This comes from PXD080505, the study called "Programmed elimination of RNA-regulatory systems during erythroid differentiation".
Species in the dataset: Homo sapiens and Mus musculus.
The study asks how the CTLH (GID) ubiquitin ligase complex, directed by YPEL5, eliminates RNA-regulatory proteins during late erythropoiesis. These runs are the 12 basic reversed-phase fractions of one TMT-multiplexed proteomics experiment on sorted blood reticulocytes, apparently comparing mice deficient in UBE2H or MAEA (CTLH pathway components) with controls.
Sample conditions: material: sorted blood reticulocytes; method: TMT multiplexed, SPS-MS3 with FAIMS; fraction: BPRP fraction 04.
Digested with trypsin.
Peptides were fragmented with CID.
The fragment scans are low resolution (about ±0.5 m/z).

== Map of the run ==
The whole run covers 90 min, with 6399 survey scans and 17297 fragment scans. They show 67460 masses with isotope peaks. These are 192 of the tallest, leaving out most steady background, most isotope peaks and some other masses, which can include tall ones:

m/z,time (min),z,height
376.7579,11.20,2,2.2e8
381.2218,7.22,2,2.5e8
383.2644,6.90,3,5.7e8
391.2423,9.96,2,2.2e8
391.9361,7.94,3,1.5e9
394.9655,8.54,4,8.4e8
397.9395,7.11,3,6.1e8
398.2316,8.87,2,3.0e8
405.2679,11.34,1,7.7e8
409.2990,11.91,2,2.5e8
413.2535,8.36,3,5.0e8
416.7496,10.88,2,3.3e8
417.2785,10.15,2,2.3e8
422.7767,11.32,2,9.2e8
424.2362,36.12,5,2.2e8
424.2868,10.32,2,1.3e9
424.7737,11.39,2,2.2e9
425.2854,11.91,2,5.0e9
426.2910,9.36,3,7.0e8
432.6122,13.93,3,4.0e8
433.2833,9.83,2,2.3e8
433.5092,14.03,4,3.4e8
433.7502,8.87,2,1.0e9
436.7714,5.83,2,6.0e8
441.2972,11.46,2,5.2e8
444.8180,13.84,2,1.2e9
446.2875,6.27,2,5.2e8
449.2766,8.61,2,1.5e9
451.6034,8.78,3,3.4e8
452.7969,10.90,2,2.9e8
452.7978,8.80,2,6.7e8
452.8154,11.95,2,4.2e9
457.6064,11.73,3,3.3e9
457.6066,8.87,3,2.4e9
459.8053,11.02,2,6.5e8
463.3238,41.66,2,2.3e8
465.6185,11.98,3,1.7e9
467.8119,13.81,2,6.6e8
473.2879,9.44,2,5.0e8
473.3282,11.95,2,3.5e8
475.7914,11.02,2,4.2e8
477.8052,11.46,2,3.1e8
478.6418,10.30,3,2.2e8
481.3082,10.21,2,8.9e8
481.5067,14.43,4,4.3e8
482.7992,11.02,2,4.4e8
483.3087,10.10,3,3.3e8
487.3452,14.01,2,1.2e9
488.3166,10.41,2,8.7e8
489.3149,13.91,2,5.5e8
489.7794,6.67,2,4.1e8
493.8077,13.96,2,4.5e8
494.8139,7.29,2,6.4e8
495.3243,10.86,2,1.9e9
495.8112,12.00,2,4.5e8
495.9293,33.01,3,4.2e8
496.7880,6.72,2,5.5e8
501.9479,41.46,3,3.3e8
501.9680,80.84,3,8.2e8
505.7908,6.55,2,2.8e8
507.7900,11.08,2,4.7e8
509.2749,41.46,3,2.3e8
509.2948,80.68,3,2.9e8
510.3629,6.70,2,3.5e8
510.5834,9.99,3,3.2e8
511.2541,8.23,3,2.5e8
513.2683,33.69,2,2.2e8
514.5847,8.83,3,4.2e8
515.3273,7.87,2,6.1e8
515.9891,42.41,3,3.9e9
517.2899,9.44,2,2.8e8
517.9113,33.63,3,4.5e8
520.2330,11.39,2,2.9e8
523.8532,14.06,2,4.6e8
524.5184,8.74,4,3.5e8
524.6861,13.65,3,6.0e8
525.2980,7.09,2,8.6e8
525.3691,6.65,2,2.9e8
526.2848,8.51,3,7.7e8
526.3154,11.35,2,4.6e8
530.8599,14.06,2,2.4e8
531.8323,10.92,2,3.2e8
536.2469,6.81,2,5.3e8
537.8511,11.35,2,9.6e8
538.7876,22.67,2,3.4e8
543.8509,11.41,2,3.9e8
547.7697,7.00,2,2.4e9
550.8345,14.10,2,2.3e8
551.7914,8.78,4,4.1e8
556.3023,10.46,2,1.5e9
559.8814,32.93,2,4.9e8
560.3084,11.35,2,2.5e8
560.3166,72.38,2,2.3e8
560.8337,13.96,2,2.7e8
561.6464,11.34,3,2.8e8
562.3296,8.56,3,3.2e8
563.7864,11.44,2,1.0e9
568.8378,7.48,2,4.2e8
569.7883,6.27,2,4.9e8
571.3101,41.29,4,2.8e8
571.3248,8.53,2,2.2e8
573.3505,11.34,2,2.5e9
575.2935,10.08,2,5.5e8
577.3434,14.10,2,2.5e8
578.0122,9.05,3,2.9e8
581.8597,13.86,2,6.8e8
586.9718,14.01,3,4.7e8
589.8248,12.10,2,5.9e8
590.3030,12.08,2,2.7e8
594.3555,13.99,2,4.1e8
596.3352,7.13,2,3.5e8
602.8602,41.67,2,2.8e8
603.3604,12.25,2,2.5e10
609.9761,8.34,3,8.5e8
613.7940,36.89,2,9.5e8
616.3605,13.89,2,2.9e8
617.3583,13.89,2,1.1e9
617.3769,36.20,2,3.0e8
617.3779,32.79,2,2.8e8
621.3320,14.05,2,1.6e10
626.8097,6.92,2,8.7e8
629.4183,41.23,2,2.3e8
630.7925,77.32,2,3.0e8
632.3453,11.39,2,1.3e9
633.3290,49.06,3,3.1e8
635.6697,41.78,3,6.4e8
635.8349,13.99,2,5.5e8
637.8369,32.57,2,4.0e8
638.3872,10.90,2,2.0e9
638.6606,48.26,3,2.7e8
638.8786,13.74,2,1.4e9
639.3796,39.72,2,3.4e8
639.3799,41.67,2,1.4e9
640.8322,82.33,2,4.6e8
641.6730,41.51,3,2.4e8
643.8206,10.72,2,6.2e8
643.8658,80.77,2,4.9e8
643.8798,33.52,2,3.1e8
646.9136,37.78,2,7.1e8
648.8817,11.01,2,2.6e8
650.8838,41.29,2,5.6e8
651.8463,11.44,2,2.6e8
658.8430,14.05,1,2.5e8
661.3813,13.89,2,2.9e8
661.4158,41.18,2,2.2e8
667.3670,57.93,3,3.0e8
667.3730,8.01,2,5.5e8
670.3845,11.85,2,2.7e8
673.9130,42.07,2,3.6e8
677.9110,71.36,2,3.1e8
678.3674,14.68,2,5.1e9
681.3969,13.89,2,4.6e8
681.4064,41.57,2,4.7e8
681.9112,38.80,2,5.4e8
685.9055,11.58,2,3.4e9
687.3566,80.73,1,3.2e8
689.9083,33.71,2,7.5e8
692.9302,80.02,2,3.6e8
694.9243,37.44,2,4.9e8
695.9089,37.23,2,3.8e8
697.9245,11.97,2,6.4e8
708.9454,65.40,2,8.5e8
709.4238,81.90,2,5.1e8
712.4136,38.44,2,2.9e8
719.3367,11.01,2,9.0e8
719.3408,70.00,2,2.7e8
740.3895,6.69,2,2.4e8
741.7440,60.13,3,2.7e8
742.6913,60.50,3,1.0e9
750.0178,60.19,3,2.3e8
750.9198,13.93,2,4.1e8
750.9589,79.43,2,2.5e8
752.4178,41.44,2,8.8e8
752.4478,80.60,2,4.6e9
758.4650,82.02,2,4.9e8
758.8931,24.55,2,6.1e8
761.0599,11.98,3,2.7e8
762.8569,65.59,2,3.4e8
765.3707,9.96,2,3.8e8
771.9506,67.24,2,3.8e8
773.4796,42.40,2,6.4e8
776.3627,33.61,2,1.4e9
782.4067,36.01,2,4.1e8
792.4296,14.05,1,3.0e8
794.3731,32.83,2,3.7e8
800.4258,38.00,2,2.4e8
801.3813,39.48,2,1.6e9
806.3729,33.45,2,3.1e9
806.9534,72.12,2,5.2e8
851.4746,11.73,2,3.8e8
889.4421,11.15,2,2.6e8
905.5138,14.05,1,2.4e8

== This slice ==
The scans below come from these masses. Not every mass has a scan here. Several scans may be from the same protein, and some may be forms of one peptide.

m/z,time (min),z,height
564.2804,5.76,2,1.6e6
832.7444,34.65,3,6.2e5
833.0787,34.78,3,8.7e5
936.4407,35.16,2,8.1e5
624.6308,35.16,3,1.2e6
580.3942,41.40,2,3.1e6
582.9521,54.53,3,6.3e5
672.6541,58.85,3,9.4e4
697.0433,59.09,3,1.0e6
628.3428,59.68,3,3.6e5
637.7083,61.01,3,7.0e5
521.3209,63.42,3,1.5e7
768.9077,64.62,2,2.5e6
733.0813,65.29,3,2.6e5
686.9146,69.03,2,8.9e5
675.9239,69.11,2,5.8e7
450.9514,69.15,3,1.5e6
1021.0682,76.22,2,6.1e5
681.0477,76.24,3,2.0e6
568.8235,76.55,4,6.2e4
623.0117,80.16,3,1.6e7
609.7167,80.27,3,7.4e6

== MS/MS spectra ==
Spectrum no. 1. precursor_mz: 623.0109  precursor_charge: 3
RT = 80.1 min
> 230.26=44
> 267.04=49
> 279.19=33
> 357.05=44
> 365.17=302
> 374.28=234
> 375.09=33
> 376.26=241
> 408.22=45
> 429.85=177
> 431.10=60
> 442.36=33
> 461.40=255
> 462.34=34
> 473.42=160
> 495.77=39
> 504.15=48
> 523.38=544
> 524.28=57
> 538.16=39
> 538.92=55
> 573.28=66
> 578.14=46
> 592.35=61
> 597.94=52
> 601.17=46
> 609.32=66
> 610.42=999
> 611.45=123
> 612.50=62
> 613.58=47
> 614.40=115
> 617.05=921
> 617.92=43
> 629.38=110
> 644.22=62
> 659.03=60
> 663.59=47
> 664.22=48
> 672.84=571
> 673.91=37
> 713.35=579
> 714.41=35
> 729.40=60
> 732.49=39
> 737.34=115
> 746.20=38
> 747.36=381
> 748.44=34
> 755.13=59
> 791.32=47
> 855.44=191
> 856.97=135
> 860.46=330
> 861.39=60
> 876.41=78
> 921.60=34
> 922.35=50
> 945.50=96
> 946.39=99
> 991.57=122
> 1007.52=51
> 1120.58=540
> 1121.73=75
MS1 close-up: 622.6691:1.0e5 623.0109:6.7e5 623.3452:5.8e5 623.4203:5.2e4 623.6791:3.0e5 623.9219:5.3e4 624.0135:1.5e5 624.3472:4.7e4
Ranking:
  (tmt)-EAIAVFMEHSFK(tmt): 0.99
Source protein: Guanylate-binding protein 7 (Gbp7, Q91Z40) (or a close relative)
Labelled peaks: [(374.28, "y4^2"), (376.26, "y1"), (523.38, "y2"), (524.28, "y2+i"), (592.35, "y3-H2O"), (610.42, "y3"), (611.45, "y3+i"), (614.40, "b4"), (617.05, "precursor-H2O^3"), (629.38, "b9^2"), (672.84, "b10^2"), (713.35, "b5"), (714.41, "b5+i"), (729.40, "y4-H2O"), (737.34, "b11-H2O^2"), (747.36, "y4"), (748.44, "y4+i"), (755.13, "y11^2"), (860.46, "b6"), (861.39, "b6+i"), (876.41, "y5"), (991.57, "b7"), (1007.52, "y6"), (1120.58, "b8"), (1121.73, "b8+i")]

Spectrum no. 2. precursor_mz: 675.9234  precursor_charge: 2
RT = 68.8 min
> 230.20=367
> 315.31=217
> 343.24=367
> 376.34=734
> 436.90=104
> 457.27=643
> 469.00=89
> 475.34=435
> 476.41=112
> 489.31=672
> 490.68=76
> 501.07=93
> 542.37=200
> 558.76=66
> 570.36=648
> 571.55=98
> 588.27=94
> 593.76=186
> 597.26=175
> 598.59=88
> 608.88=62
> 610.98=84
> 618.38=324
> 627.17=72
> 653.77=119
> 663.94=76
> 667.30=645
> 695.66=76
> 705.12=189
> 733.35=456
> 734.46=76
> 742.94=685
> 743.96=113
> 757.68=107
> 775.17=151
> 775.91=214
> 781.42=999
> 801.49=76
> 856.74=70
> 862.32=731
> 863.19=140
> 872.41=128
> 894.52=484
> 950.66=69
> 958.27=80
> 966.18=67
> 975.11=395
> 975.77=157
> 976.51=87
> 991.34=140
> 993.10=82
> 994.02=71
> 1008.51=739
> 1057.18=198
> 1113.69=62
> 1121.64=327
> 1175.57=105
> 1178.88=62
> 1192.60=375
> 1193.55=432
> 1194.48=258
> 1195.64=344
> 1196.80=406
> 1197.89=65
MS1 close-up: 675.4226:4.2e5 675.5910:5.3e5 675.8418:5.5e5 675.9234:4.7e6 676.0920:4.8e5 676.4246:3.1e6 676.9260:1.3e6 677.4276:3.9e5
Ranking:
  (tmt)-LNLYELK(tmt): 0.99
Source protein: Proteasome subunit beta type-3 (Psmb3, Q9R1P1)
Labelled peaks: [(315.31, "a1"), (343.24, "b1"), (376.34, "y1"), (457.27, "b2"), (489.31, "y2"), (542.37, "a3"), (570.36, "b3"), (571.55, "b3+i"), (618.38, "y3"), (733.35, "b4"), (734.46, "b4+i"), (781.42, "y4"), (862.32, "b5"), (863.19, "b5+i"), (894.52, "y5"), (1008.51, "y6")]

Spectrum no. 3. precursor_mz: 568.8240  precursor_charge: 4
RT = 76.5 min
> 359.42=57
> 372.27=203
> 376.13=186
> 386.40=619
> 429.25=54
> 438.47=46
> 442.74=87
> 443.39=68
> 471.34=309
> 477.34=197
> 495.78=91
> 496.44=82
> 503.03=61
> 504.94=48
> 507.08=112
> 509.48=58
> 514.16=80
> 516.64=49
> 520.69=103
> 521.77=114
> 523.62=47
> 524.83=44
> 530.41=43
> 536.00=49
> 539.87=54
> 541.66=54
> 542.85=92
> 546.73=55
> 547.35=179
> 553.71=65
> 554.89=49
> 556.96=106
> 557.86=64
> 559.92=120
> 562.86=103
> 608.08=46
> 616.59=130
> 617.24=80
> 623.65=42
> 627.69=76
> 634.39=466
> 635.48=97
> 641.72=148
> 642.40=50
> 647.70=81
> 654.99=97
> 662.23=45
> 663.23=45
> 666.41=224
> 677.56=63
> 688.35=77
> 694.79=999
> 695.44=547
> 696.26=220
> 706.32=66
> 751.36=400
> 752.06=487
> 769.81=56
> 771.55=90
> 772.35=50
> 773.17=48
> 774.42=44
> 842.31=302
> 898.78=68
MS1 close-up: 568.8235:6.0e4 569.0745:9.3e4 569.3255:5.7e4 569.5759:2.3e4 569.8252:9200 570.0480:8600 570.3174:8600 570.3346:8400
Ranking: no confident match

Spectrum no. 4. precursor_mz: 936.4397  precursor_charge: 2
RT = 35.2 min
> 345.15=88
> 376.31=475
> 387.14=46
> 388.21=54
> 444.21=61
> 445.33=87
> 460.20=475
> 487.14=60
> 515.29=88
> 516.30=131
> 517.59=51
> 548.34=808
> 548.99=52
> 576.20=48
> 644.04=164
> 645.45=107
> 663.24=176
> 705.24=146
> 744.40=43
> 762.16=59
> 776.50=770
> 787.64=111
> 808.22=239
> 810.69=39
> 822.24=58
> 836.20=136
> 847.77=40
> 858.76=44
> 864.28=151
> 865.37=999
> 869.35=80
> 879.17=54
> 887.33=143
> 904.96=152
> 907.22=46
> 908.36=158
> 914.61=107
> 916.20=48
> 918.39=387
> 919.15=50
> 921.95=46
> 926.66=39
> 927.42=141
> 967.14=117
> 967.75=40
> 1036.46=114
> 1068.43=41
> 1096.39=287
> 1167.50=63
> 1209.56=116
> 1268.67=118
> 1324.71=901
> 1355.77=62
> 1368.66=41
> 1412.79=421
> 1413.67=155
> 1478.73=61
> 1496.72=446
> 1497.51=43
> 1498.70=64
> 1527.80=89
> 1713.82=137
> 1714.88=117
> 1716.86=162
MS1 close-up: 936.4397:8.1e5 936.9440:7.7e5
Ranking:
  (tmt)-DDGSTMMEIDGDK(tmt): 0.99
Source protein: Actin-like protein 6A (Actl6a, Q9Z2N8)
Labelled peaks: [(345.15, "b1"), (376.31, "y1"), (460.20, "b2"), (548.34, "y3"), (576.20, "a4"), (645.45, "y4-H2O"), (663.24, "y4"), (705.24, "b5"), (776.50, "y5"), (836.20, "b6"), (927.42, "precursor-H2O^2"), (1036.46, "y7"), (1068.43, "a8"), (1096.39, "b8"), (1167.50, "y8"), (1209.56, "b9"), (1268.67, "y9"), (1324.71, "b10"), (1355.77, "y10"), (1412.79, "y11"), (1413.67, "y11+i"), (1478.73, "b12-H2O"), (1496.72, "b12"), (1527.80, "y12")]

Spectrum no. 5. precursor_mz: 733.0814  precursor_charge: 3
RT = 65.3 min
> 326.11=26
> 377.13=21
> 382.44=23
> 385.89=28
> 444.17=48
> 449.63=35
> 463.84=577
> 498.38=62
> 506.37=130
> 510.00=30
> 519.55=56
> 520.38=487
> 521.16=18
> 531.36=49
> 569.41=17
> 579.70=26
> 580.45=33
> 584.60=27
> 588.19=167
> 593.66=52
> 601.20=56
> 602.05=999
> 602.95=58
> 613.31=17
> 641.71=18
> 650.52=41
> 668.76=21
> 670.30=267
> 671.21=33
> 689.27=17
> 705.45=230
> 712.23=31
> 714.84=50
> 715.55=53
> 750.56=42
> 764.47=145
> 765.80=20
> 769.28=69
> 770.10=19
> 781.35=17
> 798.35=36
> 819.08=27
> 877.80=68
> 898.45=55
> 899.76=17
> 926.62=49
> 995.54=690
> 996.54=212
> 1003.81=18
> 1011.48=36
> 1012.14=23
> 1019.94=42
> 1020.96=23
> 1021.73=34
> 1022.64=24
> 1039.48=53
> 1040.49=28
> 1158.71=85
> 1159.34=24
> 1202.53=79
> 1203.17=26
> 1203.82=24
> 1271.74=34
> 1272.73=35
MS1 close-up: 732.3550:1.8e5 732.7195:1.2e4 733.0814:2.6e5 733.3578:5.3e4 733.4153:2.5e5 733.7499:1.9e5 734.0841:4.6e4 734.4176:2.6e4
Ranking:
  (tmt)-RGQNIQLYPEVPEVLGR: 0.99
Source protein: Magnesium-dependent phosphatase 1 (Mdp1, Q9D967)
Labelled peaks: [(444.17, "y4"), (449.63, "y8^2"), (463.84, "b6^2"), (498.38, "y9^2"), (520.38, "b7^2"), (602.05, "b8^2"), (650.52, "b9^2"), (670.30, "y6"), (671.21, "y6+i"), (714.84, "b10^2"), (764.47, "b11^2"), (769.28, "y7"), (770.10, "y7+i"), (798.35, "b5"), (898.45, "y8"), (926.62, "b6"), (995.54, "y9"), (996.54, "y9+i"), (1012.14, "b16^2"), (1039.48, "b7"), (1040.49, "b7+i"), (1158.71, "y10"), (1202.53, "b8"), (1271.74, "y11")]

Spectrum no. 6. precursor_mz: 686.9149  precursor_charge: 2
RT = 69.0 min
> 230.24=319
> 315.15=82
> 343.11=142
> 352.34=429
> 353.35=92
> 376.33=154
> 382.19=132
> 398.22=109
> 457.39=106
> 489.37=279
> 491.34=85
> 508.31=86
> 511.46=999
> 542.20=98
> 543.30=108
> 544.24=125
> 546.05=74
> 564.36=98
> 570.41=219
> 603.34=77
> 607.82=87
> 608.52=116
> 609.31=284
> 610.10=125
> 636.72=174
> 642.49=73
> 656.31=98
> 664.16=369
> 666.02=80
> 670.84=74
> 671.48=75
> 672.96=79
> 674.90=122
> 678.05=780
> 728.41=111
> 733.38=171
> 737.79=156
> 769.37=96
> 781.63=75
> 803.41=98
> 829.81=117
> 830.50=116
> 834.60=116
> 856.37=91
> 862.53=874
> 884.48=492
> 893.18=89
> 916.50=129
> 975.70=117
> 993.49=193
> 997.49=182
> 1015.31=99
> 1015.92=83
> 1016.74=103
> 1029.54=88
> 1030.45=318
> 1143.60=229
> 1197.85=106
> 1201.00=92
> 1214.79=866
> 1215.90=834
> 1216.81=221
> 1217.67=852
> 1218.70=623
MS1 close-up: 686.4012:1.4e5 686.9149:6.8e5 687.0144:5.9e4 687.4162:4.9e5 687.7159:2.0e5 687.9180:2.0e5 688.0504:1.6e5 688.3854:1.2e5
Against scan 2, this peptide measures about 21.98 Da heavier. The peaks in common include that scan's b1, b2, b3, b4, y1 and y2. Shifted by that mass: scan 2's b5 to 884.48, y4 to 803.41, y5 to 916.50, y6 to 1030.45.
Ranking:
  (tmt)-LNLYELK(tmt) plus a sodium ion in place of a proton (+21.982 Da), site not determined: 0.90
Source protein: Proteasome subunit beta type-3 (Psmb3, Q9R1P1)
Labelled peaks: [(315.15, "a1"), (343.11, "b1"), (376.33, "y1"), (457.39, "b2"), (489.37, "y2"), (570.41, "b3"), (678.05, "precursor-H2O^2"), (733.38, "b4"), (803.41, "y4"), (884.48, "b5"), (916.50, "y5"), (997.49, "b6"), (1030.45, "y6")]

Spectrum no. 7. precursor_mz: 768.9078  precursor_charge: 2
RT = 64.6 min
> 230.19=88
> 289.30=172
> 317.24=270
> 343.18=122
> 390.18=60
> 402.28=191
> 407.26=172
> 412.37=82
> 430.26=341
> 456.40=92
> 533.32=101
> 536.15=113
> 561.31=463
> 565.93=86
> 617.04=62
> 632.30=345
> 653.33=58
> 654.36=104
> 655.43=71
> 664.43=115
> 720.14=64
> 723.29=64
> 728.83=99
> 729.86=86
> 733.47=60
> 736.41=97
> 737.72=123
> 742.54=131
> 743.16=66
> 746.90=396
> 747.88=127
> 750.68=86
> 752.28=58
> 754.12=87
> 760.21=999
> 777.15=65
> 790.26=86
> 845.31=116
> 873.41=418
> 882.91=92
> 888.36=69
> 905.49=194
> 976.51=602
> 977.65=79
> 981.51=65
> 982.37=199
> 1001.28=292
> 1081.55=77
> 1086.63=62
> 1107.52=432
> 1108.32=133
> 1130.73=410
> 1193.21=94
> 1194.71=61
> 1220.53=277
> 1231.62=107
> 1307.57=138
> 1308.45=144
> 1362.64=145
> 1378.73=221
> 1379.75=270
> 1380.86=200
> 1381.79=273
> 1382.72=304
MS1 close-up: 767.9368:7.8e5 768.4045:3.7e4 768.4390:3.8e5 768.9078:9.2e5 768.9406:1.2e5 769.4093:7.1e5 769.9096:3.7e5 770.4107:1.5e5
Ranking:
  (tmt)-SLMAQLQETMR: 0.99
Source protein: GTPase-activating protein and VPS9 domain-containing protein 1 (Gapvd1, Q6PAR5)
Labelled peaks: [(289.30, "a1"), (317.24, "b1"), (390.18, "y3-NH3"), (402.28, "a2"), (407.26, "y3"), (412.37, "b2-H2O"), (430.26, "b2"), (533.32, "a3"), (536.15, "y4"), (561.31, "b3"), (632.30, "b4"), (664.43, "y5"), (742.54, "b5-H2O"), (760.21, "precursor-H2O^2"), (777.15, "y6"), (873.41, "b6"), (888.36, "y7-NH3"), (905.49, "y7"), (976.51, "y8"), (977.65, "y8+i"), (1107.52, "y9"), (1108.32, "y9+i"), (1130.73, "b8"), (1220.53, "y10"), (1231.62, "b9"), (1362.64, "b10")]

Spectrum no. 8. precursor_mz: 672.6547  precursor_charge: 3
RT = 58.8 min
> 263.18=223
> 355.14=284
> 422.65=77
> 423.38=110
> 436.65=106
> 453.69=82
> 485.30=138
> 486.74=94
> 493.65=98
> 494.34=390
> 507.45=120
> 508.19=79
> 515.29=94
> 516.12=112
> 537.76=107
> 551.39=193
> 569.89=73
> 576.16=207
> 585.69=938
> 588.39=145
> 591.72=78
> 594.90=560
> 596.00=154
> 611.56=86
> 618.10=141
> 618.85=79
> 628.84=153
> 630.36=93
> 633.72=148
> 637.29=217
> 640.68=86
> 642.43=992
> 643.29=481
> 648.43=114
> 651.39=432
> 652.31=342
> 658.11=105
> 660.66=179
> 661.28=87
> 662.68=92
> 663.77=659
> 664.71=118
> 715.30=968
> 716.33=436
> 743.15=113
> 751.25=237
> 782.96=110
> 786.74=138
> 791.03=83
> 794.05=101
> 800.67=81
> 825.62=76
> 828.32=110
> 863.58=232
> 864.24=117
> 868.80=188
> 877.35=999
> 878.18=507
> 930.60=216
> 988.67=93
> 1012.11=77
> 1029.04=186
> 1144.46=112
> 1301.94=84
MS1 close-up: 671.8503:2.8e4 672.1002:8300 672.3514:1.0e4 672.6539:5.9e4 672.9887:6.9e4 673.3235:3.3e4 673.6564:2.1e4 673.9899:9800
Ranking:
  (tmt)-LGDHGYDNSLPSMHPF: 0.99
Source protein: Bis(5'-adenosyl)-triphosphatase enpp4 (Enpp4, Q8BTJ4)
Labelled peaks: [(263.18, "y2"), (355.14, "b5^2"), (436.65, "b6^2"), (494.34, "b7^2"), (515.29, "b3 or y9^2"), (551.39, "b8^2"), (585.69, "b14^3 or b9-H2O^2"), (594.90, "b9^2"), (618.10, "y5"), (642.43, "b10-H2O^2"), (651.39, "b10^2"), (715.30, "y6"), (716.33, "y6+i"), (751.25, "y13^2"), (828.32, "y7"), (877.35, "b14^2"), (1144.46, "y10")]

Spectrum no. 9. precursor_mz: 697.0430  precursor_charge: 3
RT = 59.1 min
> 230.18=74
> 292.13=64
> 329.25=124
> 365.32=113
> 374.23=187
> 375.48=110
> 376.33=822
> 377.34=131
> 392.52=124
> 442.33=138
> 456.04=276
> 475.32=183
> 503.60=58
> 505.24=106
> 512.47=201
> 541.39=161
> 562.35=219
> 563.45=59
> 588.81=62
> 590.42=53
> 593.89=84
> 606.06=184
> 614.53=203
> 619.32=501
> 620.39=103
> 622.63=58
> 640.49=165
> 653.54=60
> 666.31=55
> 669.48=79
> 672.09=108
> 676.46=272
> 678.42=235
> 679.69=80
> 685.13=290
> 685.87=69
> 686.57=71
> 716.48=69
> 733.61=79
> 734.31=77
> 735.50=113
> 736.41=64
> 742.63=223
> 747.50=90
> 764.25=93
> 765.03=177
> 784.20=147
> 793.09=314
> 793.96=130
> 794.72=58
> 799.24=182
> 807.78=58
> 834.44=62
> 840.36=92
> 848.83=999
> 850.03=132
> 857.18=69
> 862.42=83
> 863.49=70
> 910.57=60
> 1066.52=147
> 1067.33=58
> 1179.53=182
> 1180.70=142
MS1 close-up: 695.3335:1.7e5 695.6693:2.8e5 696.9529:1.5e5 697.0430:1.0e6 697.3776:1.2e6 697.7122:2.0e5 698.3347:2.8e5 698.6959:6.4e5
Ranking:
  EYVLTQQGFIYQGSVK(tmt): 0.99
Source protein: Protein-glutamine gamma-glutamyltransferase 2 (Tgm2, P21981)
Labelled peaks: [(374.23, "y5^2 or b3-H2O"), (376.33, "y1"), (377.34, "y1+i"), (456.04, "y6^2"), (475.32, "y2"), (505.24, "b4"), (512.47, "y7^2"), (562.35, "y3"), (563.45, "y3+i"), (590.42, "b10^2"), (614.53, "y9^2"), (619.32, "y4"), (620.39, "y4+i"), (669.48, "y10-H2O^2"), (672.09, "b11^2"), (678.42, "y10^2"), (734.31, "b6"), (742.63, "y11^2"), (747.50, "y5"), (764.25, "b13^2"), (793.09, "y12^2"), (807.78, "b14^2"), (834.44, "a7"), (862.42, "b7"), (910.57, "y6"), (1066.52, "b9"), (1067.33, "b9+i"), (1179.53, "b10"), (1180.70, "b10+i")]

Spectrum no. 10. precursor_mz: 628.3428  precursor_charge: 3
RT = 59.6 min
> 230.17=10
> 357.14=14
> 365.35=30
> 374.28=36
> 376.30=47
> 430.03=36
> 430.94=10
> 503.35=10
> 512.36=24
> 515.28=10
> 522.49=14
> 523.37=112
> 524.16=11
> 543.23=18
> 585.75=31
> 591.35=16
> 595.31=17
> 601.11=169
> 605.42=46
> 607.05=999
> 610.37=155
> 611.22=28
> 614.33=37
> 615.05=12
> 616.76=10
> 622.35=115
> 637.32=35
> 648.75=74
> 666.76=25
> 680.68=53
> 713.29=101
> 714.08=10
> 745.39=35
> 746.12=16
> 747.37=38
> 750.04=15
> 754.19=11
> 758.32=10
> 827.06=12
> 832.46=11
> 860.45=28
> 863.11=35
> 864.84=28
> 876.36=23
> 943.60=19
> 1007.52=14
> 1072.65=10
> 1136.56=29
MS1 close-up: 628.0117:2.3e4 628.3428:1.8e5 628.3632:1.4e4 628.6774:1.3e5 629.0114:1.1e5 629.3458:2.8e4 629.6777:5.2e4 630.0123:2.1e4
Relative to scan 1, the neutral mass is about 16.00 Da heavier. Shared peaks include that scan's b5, b6, y1, y2, y3, y4, y4^2 and y5. Moved by the same mass, divided by the ion's charge: that scan's b7 to 1007.52, b8 to 1136.56, b9^2 to 637.32, b10^2 to 680.68.
Ranking:
  (tmt)-EAIAVFM(ox)EHSFK(tmt): 0.99
Source protein: Guanylate-binding protein 7 (Gbp7, Q91Z40) (or a close relative)
Labelled peaks: [(374.28, "y4^2"), (376.30, "y1"), (512.36, "y6^2"), (523.37, "y2"), (585.75, "y7^2"), (610.37, "y3"), (611.22, "y3+i"), (614.33, "b4"), (622.35, "precursor-H2O^3"), (637.32, "b9^2"), (680.68, "b10^2"), (713.29, "b5"), (745.39, "b11-H2O^2"), (747.37, "y4"), (860.45, "b6"), (876.36, "y5"), (1007.52, "b7"), (1136.56, "b8")]

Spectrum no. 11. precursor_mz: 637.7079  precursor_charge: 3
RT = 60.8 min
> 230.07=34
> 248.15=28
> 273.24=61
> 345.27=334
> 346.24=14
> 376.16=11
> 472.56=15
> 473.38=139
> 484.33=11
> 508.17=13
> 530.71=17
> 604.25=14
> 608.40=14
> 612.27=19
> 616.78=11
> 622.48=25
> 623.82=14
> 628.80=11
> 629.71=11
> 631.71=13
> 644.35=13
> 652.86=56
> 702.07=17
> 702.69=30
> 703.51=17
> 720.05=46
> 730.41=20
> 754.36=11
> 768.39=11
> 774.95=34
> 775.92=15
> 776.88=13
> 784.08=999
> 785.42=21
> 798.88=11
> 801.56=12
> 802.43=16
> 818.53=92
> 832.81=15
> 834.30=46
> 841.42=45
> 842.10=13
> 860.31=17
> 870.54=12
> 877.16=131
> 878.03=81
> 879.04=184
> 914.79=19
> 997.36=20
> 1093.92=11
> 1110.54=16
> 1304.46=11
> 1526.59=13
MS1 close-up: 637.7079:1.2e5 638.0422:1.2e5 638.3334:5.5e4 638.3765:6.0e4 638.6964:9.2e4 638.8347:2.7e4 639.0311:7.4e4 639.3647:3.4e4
Ranking:
  (tmt)-N(deam)YVLNYLATRPK(tmt): 0.99
Source protein: Exportin-7 (Xpo7, Q9EPK7)
Labelled peaks: [(345.27, "b1"), (473.38, "y2"), (652.86, "y9^2"), (702.69, "y10^2"), (720.05, "b10^2"), (730.41, "y4"), (774.95, "y11-H2O^2"), (784.08, "y11^2"), (834.30, "b5")]

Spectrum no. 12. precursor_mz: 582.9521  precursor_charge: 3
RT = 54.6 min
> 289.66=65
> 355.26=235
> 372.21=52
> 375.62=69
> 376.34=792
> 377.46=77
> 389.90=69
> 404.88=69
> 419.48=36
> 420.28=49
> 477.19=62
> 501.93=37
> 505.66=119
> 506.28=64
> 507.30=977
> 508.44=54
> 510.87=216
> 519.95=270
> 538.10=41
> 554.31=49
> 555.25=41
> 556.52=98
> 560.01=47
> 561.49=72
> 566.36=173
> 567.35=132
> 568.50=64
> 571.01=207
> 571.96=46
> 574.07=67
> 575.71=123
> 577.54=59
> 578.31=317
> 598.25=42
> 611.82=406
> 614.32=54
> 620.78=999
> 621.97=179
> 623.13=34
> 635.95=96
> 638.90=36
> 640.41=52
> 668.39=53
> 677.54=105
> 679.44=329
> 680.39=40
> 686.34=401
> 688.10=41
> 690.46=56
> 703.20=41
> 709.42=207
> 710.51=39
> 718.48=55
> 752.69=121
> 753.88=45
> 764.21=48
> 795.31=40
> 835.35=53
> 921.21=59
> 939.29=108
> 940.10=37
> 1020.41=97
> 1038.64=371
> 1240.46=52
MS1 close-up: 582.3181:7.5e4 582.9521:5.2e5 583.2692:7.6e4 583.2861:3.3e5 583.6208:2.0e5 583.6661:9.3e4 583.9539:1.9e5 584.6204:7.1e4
Ranking:
  (ac)-SIM(ox)SYNGGAVMAMK(tmt): 0.99
Source protein: Proteasome subunit beta type-3 (Psmb3, Q9R1P1)
Labelled peaks: [(355.26, "y4^2"), (372.21, "b3-H2O"), (376.34, "y1"), (377.46, "y1+i"), (404.88, "y5^2"), (477.19, "b4"), (507.30, "y2"), (508.44, "y2+i"), (510.87, "b10-H2O^2"), (519.95, "b10^2"), (554.31, "y9^2"), (578.31, "y3"), (611.82, "b12-H2O^2"), (620.78, "b12^2"), (635.95, "y10^2"), (640.41, "b5"), (677.54, "b13-H2O^2"), (679.44, "y11^2"), (686.34, "b13^2"), (709.42, "y4"), (710.51, "y4+i"), (752.69, "y12^2"), (939.29, "b9"), (940.10, "b9+i"), (1020.41, "b10-H2O"), (1038.64, "b10"), (1240.46, "b12")]

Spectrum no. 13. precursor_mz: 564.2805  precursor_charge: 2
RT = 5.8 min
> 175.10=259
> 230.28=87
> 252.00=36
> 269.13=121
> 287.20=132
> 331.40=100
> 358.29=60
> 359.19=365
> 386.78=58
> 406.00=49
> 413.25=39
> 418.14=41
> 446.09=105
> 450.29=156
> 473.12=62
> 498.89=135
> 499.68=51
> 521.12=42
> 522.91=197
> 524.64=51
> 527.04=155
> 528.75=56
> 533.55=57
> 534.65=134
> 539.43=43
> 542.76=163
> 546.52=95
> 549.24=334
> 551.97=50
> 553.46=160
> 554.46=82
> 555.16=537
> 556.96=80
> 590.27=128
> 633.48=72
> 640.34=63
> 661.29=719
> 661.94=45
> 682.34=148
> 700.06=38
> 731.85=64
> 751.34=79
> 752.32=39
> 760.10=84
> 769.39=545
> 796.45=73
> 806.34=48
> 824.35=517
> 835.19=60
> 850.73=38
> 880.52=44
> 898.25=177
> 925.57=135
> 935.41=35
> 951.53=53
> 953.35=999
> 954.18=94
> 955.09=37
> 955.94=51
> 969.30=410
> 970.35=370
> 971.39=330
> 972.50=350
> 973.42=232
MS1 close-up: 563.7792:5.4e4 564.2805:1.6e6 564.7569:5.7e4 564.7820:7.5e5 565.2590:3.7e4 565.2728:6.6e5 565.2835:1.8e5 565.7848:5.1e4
Ranking:
  (tmt)-ESGSAYER: 0.99
Source protein: Superkiller complex protein 3 (Skic3, F8VPK0)
Labelled peaks: [(175.10, "y1"), (287.20, "y2-NH3"), (359.19, "b1"), (418.14, "a2"), (446.09, "b2"), (521.12, "y4-NH3"), (555.16, "precursor-H2O^2"), (590.27, "b4"), (661.29, "b5"), (682.34, "y6"), (751.34, "y7-H2O"), (769.39, "y7"), (796.45, "a6"), (806.34, "b6-H2O"), (824.35, "b6"), (935.41, "b7-H2O"), (953.35, "b7"), (954.18, "b7+i")]

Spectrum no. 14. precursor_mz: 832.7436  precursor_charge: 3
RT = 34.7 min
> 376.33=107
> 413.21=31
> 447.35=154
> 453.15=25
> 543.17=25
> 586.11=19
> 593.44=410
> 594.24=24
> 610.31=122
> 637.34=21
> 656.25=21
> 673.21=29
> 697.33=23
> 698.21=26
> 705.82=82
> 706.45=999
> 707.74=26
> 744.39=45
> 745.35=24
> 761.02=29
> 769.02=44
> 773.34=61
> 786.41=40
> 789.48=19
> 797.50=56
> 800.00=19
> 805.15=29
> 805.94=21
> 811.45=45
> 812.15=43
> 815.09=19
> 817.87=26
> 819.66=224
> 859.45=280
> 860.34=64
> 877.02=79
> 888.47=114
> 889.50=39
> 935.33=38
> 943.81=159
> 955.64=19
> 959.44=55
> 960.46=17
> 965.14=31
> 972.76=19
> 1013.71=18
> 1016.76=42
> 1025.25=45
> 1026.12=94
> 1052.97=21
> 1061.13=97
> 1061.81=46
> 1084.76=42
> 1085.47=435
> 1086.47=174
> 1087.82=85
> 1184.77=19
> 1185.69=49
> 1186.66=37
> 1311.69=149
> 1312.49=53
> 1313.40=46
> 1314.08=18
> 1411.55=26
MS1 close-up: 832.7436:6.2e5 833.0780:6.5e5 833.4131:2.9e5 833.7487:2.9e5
Ranking:
  (tmt)-VAGESADPEPEPEADYYAK(tmt): 0.99
Source protein: Transforming growth factor beta-1 proprotein (Tgfb1, P04202)
Labelled peaks: [(376.33, "y1"), (447.35, "y2"), (593.44, "y8^2 or y3-NH3"), (610.31, "y3"), (673.21, "b5"), (706.45, "y10^2"), (744.39, "b6"), (745.35, "b6+i"), (773.34, "y4"), (805.15, "b14^2"), (819.66, "y12^2"), (859.45, "b7"), (860.34, "b7+i"), (877.02, "y13^2"), (888.47, "y5"), (889.50, "y5+i"), (943.81, "b16^2"), (959.44, "y6"), (960.46, "y6+i"), (1061.13, "b18^2"), (1084.76, "y18^2"), (1085.47, "b9"), (1086.47, "b9+i"), (1185.69, "y8"), (1186.66, "y8+i"), (1311.69, "b11"), (1312.49, "b11+i"), (1411.55, "y10")]

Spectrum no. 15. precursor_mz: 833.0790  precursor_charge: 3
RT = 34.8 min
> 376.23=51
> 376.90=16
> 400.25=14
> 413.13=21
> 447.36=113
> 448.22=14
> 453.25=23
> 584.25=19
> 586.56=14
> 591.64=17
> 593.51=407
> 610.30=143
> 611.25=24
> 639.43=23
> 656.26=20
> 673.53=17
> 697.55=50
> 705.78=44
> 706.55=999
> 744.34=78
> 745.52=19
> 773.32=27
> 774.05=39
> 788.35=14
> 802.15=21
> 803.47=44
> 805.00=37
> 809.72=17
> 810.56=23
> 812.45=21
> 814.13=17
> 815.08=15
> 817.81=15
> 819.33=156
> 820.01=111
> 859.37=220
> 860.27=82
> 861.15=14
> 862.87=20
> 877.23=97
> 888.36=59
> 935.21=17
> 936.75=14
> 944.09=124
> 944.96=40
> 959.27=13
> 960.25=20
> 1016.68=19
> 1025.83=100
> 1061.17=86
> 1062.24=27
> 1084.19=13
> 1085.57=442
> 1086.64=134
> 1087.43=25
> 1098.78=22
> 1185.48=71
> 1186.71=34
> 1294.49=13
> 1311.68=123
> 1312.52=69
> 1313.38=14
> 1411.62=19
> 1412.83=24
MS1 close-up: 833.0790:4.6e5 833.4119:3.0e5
Ranking:
  (tmt)-VAGESADPEPEPEADYYAK(tmt) as its M+1 isotope: 0.99
Source protein: Transforming growth factor beta-1 proprotein (Tgfb1, P04202)
Labelled peaks: [(376.23, "y1"), (447.36, "y2"), (448.22, "y2+i"), (593.51, "y8^2"), (610.30, "y3"), (611.25, "y3+i"), (706.55, "y10^2"), (744.34, "b6"), (745.52, "b6+i"), (773.32, "y4"), (805.00, "b14^2"), (810.56, "y12-H2O^2"), (819.33, "y12^2"), (859.37, "b7"), (860.27, "b7+i"), (877.23, "y13^2"), (888.36, "y5"), (944.09, "b16^2"), (1025.83, "b17^2"), (1061.17, "b18^2"), (1085.57, "b9"), (1086.64, "b9+i"), (1185.48, "y8"), (1311.68, "b11"), (1312.52, "b11+i"), (1411.62, "y10")]

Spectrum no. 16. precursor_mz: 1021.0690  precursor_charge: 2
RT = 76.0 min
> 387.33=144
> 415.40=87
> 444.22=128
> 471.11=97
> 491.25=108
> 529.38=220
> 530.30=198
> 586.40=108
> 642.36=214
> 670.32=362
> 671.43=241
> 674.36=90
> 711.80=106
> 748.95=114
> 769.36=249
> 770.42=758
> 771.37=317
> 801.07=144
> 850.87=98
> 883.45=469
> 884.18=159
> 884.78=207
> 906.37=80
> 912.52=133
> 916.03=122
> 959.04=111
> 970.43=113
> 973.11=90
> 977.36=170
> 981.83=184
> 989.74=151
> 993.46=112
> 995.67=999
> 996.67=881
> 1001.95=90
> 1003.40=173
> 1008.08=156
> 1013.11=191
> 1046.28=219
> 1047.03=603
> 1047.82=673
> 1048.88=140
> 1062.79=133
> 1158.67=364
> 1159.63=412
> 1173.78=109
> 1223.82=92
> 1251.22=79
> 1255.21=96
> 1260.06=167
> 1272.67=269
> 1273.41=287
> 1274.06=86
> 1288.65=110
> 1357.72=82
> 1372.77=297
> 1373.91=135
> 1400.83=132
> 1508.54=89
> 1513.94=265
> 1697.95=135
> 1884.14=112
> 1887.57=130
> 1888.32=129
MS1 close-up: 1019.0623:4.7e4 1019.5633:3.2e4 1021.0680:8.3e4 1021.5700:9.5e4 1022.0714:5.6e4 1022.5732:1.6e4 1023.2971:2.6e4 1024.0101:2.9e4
Compared with scan 5, the neutral mass is about 156.10 Da lighter. The peaks in common include scan 5's y4, y6, y7, y9 and y10. Shifted by that mass: that scan's b5 to 642.36 (b4 here), b6 to 770.42 (b5 here), b7 to 883.45 (b6 here).
Ranking:
  (tmt)-GQNIQLYPEVPEVLGR: 0.99
Source protein: Magnesium-dependent phosphatase 1 (Mdp1, Q9D967)
Labelled peaks: [(387.33, "a2"), (415.40, "b2"), (444.22, "y4"), (529.38, "b3"), (642.36, "b4"), (670.32, "y6"), (769.36, "y7"), (770.42, "b5"), (771.37, "b5+i"), (883.45, "b6"), (995.67, "y9"), (1158.67, "y10"), (1272.67, "b9")]

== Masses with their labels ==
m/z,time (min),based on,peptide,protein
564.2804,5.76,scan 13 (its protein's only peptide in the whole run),(tmt)-ESGSAYER,Skic3 (rests on one peptide)
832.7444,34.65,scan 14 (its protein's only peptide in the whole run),(tmt)-VAGESADPEPEPEADYYAK(tmt),Tgfb1 (rests on one peptide)
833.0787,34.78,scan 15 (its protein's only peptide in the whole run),(tmt)-VAGESADPEPEPEADYYAK(tmt) as its M+1 isotope,Tgfb1 (rests on one peptide)
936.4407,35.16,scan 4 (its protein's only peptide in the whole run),(tmt)-DDGSTMMEIDGDK(tmt),Actl6a (rests on one peptide)
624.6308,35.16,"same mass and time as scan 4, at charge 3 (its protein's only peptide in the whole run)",(tmt)-DDGSTMMEIDGDK(tmt),Actl6a (rests on one peptide)
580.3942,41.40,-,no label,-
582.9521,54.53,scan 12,(ac)-SIM(ox)SYNGGAVMAMK(tmt),Psmb3
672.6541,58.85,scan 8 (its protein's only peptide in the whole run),(tmt)-LGDHGYDNSLPSMHPF,Enpp4 (rests on one peptide)
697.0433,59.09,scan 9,EYVLTQQGFIYQGSVK(tmt),Tgm2
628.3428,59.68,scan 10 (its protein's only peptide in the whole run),(tmt)-EAIAVFM(ox)EHSFK(tmt),Gbp7 (or a close relative) (rests on one peptide)
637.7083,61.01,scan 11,(tmt)-N(deam)YVLNYLATRPK(tmt),Xpo7
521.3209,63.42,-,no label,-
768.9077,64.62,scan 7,(tmt)-SLMAQLQETMR,Gapvd1
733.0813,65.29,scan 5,(tmt)-RGQNIQLYPEVPEVLGR,Mdp1
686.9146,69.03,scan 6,"(tmt)-LNLYELK(tmt), carrying a sodium ion in place of a proton (+21.982 Da) at an undetermined site",Psmb3
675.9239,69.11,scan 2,(tmt)-LNLYELK(tmt),Psmb3
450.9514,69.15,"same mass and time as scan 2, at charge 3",(tmt)-LNLYELK(tmt),Psmb3
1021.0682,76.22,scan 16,(tmt)-GQNIQLYPEVPEVLGR,Mdp1
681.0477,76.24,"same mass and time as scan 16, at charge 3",(tmt)-GQNIQLYPEVPEVLGR,Mdp1
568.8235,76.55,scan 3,no label,-
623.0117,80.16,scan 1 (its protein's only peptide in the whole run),(tmt)-EAIAVFMEHSFK(tmt),Gbp7 (or a close relative) (rests on one peptide)
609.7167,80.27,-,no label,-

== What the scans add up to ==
- Scans 2, 6 and 12: 2 peptides of Proteasome subunit beta type-3 (Psmb3, Q9R1P1). These scans cover residues 2-15 and 71-77 of its 205 residues.
- Scans 5 and 16: 2 peptides of Magnesium-dependent phosphatase 1 (Mdp1, Q9D967). These scans cover residues 41-57 of its 164 residues.